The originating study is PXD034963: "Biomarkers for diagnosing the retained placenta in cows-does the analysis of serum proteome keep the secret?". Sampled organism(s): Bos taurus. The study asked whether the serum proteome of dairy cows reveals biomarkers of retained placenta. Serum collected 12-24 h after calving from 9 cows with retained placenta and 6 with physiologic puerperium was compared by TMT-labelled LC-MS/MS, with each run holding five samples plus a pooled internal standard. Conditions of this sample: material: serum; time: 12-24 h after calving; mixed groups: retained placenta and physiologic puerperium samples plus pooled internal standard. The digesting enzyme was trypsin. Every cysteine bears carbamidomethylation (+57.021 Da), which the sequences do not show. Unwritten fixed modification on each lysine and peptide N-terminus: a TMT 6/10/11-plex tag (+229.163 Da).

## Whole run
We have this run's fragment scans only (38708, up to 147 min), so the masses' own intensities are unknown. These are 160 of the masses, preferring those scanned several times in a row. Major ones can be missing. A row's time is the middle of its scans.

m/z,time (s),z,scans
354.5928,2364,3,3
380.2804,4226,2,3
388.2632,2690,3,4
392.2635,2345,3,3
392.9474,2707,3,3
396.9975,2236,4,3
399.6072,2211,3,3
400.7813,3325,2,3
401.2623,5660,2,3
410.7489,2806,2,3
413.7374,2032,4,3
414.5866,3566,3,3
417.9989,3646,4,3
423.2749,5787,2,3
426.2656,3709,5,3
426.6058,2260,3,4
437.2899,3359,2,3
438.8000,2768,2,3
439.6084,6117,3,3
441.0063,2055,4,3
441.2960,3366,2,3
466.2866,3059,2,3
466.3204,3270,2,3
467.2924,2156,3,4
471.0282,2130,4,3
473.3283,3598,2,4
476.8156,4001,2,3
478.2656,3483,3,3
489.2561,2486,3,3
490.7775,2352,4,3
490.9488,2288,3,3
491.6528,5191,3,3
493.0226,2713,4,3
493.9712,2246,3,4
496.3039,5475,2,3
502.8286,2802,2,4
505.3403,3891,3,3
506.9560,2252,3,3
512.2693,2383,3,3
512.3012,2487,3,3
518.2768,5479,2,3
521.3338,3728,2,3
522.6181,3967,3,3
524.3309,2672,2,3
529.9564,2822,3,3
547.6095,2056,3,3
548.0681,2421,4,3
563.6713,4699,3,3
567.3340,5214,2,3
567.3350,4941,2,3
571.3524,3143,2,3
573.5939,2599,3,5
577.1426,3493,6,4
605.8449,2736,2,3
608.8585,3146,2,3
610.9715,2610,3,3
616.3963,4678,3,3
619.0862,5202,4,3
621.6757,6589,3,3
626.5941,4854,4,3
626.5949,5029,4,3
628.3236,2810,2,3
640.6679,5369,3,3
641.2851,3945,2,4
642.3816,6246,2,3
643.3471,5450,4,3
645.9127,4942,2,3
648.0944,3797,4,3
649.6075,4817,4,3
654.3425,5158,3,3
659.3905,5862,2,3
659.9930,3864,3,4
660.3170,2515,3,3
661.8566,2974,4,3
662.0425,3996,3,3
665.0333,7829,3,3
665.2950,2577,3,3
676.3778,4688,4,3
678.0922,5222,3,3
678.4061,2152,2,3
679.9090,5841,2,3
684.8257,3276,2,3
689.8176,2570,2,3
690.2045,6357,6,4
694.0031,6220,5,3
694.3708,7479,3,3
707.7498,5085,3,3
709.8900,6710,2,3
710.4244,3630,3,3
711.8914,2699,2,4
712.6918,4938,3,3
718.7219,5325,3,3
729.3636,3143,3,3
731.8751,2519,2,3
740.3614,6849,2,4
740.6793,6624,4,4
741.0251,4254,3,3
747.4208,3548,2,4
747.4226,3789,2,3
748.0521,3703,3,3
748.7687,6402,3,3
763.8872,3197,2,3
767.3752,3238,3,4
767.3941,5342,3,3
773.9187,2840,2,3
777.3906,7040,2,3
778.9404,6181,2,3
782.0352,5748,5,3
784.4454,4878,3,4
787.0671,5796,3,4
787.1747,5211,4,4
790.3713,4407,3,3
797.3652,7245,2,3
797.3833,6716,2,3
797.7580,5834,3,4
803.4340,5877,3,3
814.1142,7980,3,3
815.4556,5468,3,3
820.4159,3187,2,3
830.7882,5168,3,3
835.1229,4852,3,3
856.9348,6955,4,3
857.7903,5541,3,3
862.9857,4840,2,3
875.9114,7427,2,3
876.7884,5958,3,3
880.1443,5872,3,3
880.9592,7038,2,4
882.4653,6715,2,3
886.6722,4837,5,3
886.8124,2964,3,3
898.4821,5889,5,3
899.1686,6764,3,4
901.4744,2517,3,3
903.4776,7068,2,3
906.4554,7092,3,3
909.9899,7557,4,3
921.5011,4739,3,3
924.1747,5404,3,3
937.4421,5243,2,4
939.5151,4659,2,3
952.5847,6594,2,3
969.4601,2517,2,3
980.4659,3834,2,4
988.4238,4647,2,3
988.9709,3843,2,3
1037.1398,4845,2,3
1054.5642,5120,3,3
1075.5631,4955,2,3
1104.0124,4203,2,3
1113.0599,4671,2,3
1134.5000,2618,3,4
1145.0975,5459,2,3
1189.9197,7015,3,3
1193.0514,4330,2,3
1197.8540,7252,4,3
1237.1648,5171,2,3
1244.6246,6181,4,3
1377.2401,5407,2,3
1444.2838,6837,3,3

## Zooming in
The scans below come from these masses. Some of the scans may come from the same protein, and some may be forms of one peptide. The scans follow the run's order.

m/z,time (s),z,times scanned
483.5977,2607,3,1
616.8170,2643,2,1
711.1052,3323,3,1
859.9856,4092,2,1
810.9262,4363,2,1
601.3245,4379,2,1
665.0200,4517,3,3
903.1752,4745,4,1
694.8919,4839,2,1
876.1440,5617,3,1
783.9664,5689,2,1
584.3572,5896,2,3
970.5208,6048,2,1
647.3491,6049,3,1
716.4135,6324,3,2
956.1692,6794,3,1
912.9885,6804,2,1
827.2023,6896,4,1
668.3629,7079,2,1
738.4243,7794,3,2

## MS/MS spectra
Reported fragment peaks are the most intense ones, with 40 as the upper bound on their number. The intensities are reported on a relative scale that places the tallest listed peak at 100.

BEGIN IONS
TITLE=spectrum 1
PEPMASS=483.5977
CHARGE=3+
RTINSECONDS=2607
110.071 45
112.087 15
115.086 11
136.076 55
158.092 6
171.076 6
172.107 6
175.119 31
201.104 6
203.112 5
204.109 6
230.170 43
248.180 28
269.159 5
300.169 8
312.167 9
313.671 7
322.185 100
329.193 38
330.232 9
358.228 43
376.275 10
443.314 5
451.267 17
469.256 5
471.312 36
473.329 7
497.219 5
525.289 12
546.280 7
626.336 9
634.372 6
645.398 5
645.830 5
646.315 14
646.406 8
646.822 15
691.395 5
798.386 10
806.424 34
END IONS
Possible sequences: {"QLYGDTGRPGR": 0.99}
Protein: Complement component C8 gamma chain (C8G, A0A3Q1MRQ2)
Identified fragments:
175.119,y(1)
329.193,y(3)
322.185,y(6)++
546.280,y(10)++
358.228,b(1)
471.312,b(2)
634.372,b(3)
691.395,b(4)
806.424,b(5)
158.092,y(1)-NH3
312.167,y(3)-NH3
525.289,y(5)-NH3
626.336,y(6)-NH3
313.671,y(6)-NH3++
798.386,y(8)-NH3
330.232,a(1)
443.314,a(2)
112.087,Imm-R-NH3
136.076,Imm-Y
230.170,whole tag

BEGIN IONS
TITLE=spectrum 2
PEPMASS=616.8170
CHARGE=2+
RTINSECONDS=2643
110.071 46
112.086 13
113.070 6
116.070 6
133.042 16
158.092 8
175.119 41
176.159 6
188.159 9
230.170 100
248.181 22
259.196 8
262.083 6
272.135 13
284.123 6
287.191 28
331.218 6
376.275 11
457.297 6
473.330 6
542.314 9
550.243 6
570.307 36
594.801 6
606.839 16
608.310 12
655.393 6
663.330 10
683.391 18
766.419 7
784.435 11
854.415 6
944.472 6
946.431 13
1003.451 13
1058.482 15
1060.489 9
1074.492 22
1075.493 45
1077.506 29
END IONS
Possible sequences: {"GPGEITCNR": 0.99}
Protein: Coagulation factor XIII B chain (F13B, Q2TBQ1)
Identified fragments:
175.119,y(1)
550.243,y(4)
663.330,y(5)
946.431,y(8)
287.191,b(1)
570.307,b(4)
683.391,b(5)
784.435,b(6)
944.472,b(7)
158.092,y(1)-NH3
272.135,y(2)-NH3
766.419,b(6)-H2O
259.196,a(1)
542.314,a(4)
655.393,a(5)
608.310,precursor-NH3++
284.123,int PGE
112.086,Imm-R-NH3
133.042,Imm-C(cam)
230.170,whole tag

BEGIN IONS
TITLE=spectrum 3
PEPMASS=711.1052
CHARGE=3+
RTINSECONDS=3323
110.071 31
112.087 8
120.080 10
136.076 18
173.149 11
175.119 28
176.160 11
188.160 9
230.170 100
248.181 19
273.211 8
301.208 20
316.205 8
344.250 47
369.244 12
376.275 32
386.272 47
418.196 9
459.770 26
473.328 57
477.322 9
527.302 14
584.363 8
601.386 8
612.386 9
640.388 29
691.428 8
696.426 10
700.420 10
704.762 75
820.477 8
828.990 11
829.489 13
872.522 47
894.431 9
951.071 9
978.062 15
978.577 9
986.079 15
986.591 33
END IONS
Possible sequences: {"RPPRPPSPISTIQPK as its M+2 isotope": 0.70}
Protein: Complement component C8 gamma chain (C8G, A0A3Q1MRQ2), if the peptide is right
Identified fragments:
376.275,y(1)
473.328,y(2)
601.386,y(3)
872.522,y(14)++
386.272,b(1)
828.990,b(13)++
584.363,y(3)-NH3
820.477,b(13)-NH3++
704.762,precursor-NH3+++
112.087,Imm-R-NH3
230.170,whole tag
829.489,b(13)++ iso1

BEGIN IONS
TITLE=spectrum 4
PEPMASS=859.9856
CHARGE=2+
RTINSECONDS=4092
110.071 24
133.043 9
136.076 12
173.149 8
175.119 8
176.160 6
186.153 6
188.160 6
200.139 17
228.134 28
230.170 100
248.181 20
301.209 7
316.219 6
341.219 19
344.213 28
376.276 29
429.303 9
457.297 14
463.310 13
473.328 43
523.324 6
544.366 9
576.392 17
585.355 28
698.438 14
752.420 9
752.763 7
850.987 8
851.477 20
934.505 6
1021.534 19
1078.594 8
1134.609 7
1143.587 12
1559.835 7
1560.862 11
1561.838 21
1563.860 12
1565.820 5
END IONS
Possible sequences: {"NLQISNEDLSK": 0.99}
Protein: Glycosylation-dependent cell adhesion molecule 1 (GLYCAM1, P80195)
Identified fragments:
376.276,y(1)
463.310,y(2)
576.392,y(3)
934.505,y(6)
1021.534,y(7)
344.213,b(1)
457.297,b(2)
585.355,b(3)
698.438,b(4)
1143.587,b(8)
316.219,a(1)
429.303,a(2)
850.987,precursor-H2O++
851.477,precursor-NH3++
230.170,whole tag

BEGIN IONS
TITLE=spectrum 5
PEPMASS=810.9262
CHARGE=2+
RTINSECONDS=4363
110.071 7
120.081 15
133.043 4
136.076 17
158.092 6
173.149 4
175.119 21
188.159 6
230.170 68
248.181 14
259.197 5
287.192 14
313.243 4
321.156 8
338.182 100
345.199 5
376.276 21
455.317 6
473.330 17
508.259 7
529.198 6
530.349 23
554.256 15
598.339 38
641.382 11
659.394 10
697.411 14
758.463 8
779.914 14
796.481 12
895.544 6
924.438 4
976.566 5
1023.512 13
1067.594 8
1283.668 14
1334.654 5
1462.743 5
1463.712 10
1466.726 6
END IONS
Possible sequences: {"GPVDVVVGDTDYR": 0.99}
Protein: Complement component C8 gamma chain (C8G, A0A3Q1MRQ2)
Identified fragments:
175.119,y(1)
338.182,y(2)
554.256,y(4)
924.438,y(8)
1023.512,y(9)
1334.654,y(12)
287.192,b(1)
598.339,b(4)
697.411,b(5)
796.481,b(6)
895.544,b(7)
1067.594,b(9)
1283.668,b(11)
158.092,y(1)-NH3
321.156,y(2)-NH3
259.197,a(1)
455.317,a(3)
136.076,Imm-Y
230.170,whole tag

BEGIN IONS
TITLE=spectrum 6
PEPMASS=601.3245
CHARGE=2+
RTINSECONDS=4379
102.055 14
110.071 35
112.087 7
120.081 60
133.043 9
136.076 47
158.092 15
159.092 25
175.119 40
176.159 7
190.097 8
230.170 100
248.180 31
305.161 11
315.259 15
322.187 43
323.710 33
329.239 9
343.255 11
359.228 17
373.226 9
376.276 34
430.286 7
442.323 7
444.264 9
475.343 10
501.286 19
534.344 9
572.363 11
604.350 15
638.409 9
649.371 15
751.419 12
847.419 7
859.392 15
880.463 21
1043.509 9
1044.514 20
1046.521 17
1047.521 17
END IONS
Possible sequences: {"ISSSFEFR": 0.99}
Protein: Sex hormone-binding globulin (SHBG, F6PWN7)
Identified fragments:
175.119,y(1)
322.187,y(2)
859.392,y(7)
343.255,b(1)
430.286,b(2)
604.350,b(4)
751.419,b(5)
880.463,b(6)
158.092,y(1)-NH3
305.161,y(2)-NH3
315.259,a(1)
102.055,Imm-E
112.087,Imm-R-NH3
120.081,Imm-F
230.170,whole tag

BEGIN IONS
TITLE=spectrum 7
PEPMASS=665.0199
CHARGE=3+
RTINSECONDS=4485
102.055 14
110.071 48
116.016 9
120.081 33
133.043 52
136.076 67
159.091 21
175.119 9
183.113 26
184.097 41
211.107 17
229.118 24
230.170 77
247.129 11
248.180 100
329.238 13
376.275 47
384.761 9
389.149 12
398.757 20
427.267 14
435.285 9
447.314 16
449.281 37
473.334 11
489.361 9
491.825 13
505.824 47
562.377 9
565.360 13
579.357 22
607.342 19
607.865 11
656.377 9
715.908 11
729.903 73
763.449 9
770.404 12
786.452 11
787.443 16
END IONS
Possible sequences: unassigned

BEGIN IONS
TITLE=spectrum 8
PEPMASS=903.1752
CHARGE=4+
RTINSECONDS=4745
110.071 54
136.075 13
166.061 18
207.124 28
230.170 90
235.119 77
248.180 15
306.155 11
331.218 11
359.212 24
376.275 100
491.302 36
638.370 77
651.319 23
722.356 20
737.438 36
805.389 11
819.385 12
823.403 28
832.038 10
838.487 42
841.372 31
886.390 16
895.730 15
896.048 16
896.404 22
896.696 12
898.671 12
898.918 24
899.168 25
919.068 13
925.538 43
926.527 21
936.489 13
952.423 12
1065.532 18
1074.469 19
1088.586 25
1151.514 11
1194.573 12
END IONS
Possible sequences: unassigned

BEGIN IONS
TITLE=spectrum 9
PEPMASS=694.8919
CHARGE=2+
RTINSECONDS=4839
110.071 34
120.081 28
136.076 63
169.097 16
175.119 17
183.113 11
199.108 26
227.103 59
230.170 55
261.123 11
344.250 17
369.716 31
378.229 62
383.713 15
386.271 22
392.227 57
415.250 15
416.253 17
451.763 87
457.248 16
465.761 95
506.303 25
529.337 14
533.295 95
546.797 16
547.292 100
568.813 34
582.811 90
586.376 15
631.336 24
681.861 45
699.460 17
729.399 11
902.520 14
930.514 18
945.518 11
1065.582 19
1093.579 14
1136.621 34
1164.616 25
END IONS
Possible sequences: {"VDGVEVLCLR": 0.90}
Protein: Sex hormone-binding globulin (SHBG, F6PWN7)
Identified fragments:
175.119,y(1)
945.518,y(8)
729.399,b(5)
230.170,whole tag

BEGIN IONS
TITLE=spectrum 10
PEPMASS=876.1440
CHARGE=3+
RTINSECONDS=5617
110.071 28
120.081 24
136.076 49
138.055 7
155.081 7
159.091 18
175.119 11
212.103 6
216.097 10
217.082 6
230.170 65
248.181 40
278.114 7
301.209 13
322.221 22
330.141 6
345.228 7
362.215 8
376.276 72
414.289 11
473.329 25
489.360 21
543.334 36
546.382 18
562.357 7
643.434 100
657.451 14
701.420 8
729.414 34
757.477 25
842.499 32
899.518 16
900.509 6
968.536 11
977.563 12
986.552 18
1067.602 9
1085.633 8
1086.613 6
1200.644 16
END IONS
Possible sequences: {"ALEWLGSTWSFGSAFNPGLK": 0.75}
Identified fragments:
376.276,y(1)
489.360,y(2)
546.382,y(3)
643.434,y(4)
322.221,y(4)++
757.477,y(5)
301.209,b(1)
414.289,b(2)
543.334,b(3)
729.414,b(4)
842.499,b(5)
899.518,b(6)
986.552,b(7)
968.536,b(7)-H2O
701.420,a(4)
155.081,int PG
212.103,int NP
216.097,int GSA
120.081,Imm-F
159.091,Imm-W
230.170,whole tag

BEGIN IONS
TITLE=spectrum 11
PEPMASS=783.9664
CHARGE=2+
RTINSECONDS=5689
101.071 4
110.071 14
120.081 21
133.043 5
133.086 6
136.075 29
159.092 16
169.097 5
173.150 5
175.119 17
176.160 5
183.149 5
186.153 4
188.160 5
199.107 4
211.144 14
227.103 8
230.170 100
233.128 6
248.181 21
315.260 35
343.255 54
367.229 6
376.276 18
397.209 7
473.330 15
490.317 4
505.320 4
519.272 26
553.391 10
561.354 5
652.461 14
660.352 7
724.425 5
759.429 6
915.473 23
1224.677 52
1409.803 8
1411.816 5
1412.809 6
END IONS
Possible sequences: {"LPLVPALDACLR": 0.90}
Protein: Sex hormone-binding globulin (SHBG, F6PWN7)
Identified fragments:
175.119,y(1)
519.272,y(4)
915.473,y(8)
1224.677,y(11)
343.255,b(1)
553.391,b(3)
652.461,b(4)
315.260,a(1)
397.209,int PALD
133.043,Imm-C(cam)
230.170,whole tag

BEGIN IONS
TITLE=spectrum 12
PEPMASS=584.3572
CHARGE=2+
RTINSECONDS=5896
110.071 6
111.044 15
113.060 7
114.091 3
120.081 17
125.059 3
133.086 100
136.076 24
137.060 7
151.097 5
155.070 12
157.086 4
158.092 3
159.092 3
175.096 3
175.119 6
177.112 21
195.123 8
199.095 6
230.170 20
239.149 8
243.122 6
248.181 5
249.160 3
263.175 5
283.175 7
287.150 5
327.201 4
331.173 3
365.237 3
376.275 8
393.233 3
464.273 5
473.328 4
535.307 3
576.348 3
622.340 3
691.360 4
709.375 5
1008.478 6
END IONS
Possible sequences: no reliable match

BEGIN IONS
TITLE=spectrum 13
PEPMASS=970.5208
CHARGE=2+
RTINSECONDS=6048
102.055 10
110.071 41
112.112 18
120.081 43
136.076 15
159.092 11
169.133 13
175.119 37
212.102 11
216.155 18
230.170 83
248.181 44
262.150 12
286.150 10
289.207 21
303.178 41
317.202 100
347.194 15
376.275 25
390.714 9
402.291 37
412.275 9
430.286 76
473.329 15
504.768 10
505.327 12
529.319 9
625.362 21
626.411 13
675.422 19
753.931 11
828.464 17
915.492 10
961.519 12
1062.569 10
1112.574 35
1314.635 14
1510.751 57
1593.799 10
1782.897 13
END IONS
Possible sequences: {"SLPVSDSFLSVFEQR": 0.99}
Protein: Complement component C8 gamma chain (C8G, A0A3Q1MRQ2)
Identified fragments:
175.119,y(1)
303.178,y(2)
1112.574,y(9)
1314.635,y(11)
1510.751,y(13)
317.202,b(1)
430.286,b(2)
626.411,b(4)
828.464,b(6)
915.492,b(7)
1062.569,b(8)
286.150,y(2)-NH3
412.275,b(2)-H2O
289.207,a(1)
402.291,a(2)
961.519,precursor-H2O++
102.055,Imm-E
120.081,Imm-F
230.170,whole tag

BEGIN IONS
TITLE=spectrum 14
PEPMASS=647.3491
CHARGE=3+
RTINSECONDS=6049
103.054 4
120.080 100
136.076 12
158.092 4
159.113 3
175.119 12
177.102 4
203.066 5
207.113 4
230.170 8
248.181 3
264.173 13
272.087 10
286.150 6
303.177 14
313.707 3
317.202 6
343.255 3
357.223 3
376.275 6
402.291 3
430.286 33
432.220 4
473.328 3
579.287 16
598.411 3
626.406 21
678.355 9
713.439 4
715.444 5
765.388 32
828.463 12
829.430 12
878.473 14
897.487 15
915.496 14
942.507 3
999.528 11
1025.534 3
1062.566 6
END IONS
The same neutral mass as scan 13, in a different charge state and at about the same time. Recurring here: that scan's b(1), b(2), b(4), b(6), b(7), b(8), y(1) and y(2).
Possible sequences: {"SLPVSDSFLSVFEQR": 0.99}
Protein: Complement component C8 gamma chain (C8G, A0A3Q1MRQ2)
Identified fragments:
175.119,y(1)
303.177,y(2)
432.220,y(3)
579.287,y(4)
678.355,y(5)
765.388,y(6)
878.473,y(7)
1025.534,y(8)
317.202,b(1)
430.286,b(2)
626.406,b(4)
713.439,b(5)
828.463,b(6)
915.496,b(7)
1062.566,b(8)
158.092,y(1)-NH3
286.150,y(2)-NH3
897.487,b(7)-H2O
402.291,a(2)
598.411,a(4)
203.066,int SD
120.080,Imm-F
230.170,whole tag

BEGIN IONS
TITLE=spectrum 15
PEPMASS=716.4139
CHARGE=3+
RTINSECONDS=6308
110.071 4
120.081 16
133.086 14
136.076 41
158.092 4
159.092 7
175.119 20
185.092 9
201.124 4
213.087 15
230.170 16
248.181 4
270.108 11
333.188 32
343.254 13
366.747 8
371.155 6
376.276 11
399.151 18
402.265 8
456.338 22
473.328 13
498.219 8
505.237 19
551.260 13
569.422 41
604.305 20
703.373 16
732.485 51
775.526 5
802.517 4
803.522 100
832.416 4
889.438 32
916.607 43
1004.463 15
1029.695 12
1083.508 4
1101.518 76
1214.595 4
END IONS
Possible sequences: {"GDPGFP(+15.99)GMPGKVGPK as its M+3 isotope": 0.25, "GDPGFPGM(+15.99)PGKVGPK as its M+3 isotope": 0.15}
Positional isomers that this scan does not fully resolve.
Protein: Complement C1q subcomponent subunit B (C1QB, Q2KIV9), if the peptide is right
Identified fragments (first sequence):
376.276,y(1)
473.328,y(2)
703.373,b(5)
1004.463,b(8)
1101.518,b(9)
1083.508,b(9)-H2O
120.081,Imm-F
230.170,whole tag

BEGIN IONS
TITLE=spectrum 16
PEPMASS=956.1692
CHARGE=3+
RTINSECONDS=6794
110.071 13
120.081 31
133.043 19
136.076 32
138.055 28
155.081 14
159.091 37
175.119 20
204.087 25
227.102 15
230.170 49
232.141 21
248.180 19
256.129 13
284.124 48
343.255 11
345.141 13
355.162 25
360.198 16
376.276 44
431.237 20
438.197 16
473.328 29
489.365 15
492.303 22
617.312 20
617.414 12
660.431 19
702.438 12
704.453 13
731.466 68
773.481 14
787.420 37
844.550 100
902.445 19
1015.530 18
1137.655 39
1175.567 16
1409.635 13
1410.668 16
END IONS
Possible sequences: {"LFLGALPGEATSASFCLDGLWAQGR": 0.90}
Protein: Sex hormone-binding globulin (SHBG, F6PWN7)
Identified fragments:
175.119,y(1)
232.141,y(2)
360.198,y(3)
431.237,y(4)
617.312,y(5)
787.420,y(7)
902.445,y(8)
1015.530,y(9)
1175.567,y(10)
343.255,b(1)
660.431,b(4)
731.466,b(5)
844.550,b(6)
155.081,int PG
284.124,int PGE
355.162,int PGEA
120.081,Imm-F
133.043,Imm-C(cam)
159.091,Imm-W
230.170,whole tag

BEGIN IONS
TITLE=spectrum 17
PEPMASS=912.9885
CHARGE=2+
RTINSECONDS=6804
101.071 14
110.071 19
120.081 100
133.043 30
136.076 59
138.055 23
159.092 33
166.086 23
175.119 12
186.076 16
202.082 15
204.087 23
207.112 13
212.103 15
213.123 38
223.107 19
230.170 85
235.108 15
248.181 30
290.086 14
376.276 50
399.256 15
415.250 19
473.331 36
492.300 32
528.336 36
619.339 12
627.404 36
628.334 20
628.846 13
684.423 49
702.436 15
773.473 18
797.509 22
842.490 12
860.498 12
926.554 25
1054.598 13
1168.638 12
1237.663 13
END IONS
Possible sequences: {"NALVGIEGANSIFSGF": 0.99}
Protein: Complement C1q subcomponent subunit B (C1QB, Q2KIV9)
Identified fragments:
166.086,y(1)
223.107,y(2)
415.250,b(2)
528.336,b(3)
627.404,b(4)
684.423,b(5)
797.509,b(6)
926.554,b(7)
1054.598,b(9)
1237.663,b(11)-H2O
120.081,Imm-F
230.170,whole tag

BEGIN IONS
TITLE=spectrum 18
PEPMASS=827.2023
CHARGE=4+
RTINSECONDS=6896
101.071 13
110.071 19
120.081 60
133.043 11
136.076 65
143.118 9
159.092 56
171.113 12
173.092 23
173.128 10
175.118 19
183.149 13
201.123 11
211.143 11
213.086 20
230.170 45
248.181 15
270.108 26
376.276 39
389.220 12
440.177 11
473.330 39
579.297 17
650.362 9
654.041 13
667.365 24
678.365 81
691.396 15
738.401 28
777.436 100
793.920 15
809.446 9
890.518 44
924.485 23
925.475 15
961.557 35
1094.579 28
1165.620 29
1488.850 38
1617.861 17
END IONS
Possible sequences: {"EYGVVLAPDGSTVAVEPLLAGLWAGLQGHR as its M+1 isotope": 0.90}
Protein: Peptidoglycan recognition protein 1 (PGLYRP2, E1BH94)
Identified fragments:
175.118,y(1)
667.365,y(6)
738.401,y(7)
924.485,y(8)
1094.579,y(10)
1165.620,y(11)
1488.850,y(14)
1617.861,y(15)
809.446,y(15)++
579.297,b(3)
678.365,b(4)
777.436,b(5)
890.518,b(6)
961.557,b(7)
143.118,int VA-CO
171.113,int VA
173.128,int TV-CO
183.149,int PL-CO
201.123,int TV
211.143,int PL
213.086,int PD
270.108,int PDG
101.071,Imm-Q
110.071,Imm-H
136.076,Imm-Y
159.092,Imm-W
230.170,whole tag

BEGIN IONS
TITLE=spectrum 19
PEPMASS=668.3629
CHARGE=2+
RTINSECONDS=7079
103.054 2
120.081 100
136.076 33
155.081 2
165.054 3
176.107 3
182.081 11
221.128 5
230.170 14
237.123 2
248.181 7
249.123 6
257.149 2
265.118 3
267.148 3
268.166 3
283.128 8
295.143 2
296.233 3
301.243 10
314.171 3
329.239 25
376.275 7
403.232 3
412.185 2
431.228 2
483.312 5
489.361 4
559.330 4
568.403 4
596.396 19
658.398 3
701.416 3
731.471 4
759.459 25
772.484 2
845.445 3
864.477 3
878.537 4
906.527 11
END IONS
Possible sequences: {"VPGLYFFTY": 0.99}
Protein: Complement C1q subcomponent subunit B (C1QB, Q2KIV9)
Identified fragments:
182.081,y(1)
283.128,y(2)
329.239,b(1)
483.312,b(3)
596.396,b(4)
759.459,b(5)
906.527,b(6)
265.118,y(2)-H2O
412.185,y(3)-H2O
301.243,a(1)
568.403,a(4)
878.537,a(6)
155.081,int PG
221.128,int FT-CO
249.123,int FT
267.148,int FF-CO
268.166,int PGL
295.143,int FF
431.228,int PGLY
120.081,Imm-F
136.076,Imm-Y
230.170,whole tag

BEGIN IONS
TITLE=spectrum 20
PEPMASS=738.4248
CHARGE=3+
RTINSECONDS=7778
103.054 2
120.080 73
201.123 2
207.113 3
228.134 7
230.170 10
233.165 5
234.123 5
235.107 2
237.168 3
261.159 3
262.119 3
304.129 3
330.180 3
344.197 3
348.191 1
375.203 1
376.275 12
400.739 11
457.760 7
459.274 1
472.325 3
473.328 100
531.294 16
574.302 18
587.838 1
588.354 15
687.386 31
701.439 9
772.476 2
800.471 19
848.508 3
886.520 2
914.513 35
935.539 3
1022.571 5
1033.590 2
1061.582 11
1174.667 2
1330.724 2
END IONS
Possible sequences: unassigned

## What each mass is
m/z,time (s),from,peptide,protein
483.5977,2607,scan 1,QLYGDTGRPGR,C8G
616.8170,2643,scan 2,GPGEITCNR,F13B
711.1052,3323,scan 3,RPPRPPSPISTIQPK as its M+2 isotope (uncertain),"C8G, if the peptide is right"
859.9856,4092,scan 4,NLQISNEDLSK,GLYCAM1
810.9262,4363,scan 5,GPVDVVVGDTDYR,C8G
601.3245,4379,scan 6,ISSSFEFR,SHBG
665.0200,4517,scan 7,no label,-
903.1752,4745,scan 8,no label,-
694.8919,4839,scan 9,VDGVEVLCLR,SHBG
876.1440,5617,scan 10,ALEWLGSTWSFGSAFNPGLK (uncertain),-
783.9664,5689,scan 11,LPLVPALDACLR,SHBG
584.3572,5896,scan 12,"likely a PEG-type polymer or detergent, one of a series with steps of C2H4O",-
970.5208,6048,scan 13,SLPVSDSFLSVFEQR,C8G
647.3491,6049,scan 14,SLPVSDSFLSVFEQR,C8G
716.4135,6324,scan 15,GDPGFP(+15.99)GMPGKVGPK as its M+3 isotope (only a guess),"C1QB, if the peptide is right"
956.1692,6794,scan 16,LFLGALPGEATSASFCLDGLWAQGR,SHBG
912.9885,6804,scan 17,NALVGIEGANSIFSGF,C1QB
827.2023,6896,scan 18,EYGVVLAPDGSTVAVEPLLAGLWAGLQGHR as its M+1 isotope,PGLYRP2
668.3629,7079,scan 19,VPGLYFFTY,C1QB
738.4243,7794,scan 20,no label,-

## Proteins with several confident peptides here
- Scans 1, 5, 13 and 14: 3 peptides of Complement component C8 gamma chain (C8G, A0A3Q1MRQ2). These scans cover residues 251-261, 271-283 and 304-318 of its 352 residues. Scan 3 may belong here too.
- Scans 6, 9, 11 and 16: 4 peptides of Sex hormone-binding globulin (SHBG, F6PWN7). These scans cover residues 92-99, 168-177, 207-218 and 370-394 of its 425 residues.
- Scans 17 and 19: 2 peptides of Complement C1q subcomponent subunit B (C1QB, Q2KIV9). These scans cover residues 158-166 and 224-239 of its 247 residues. Scan 15 may belong here too.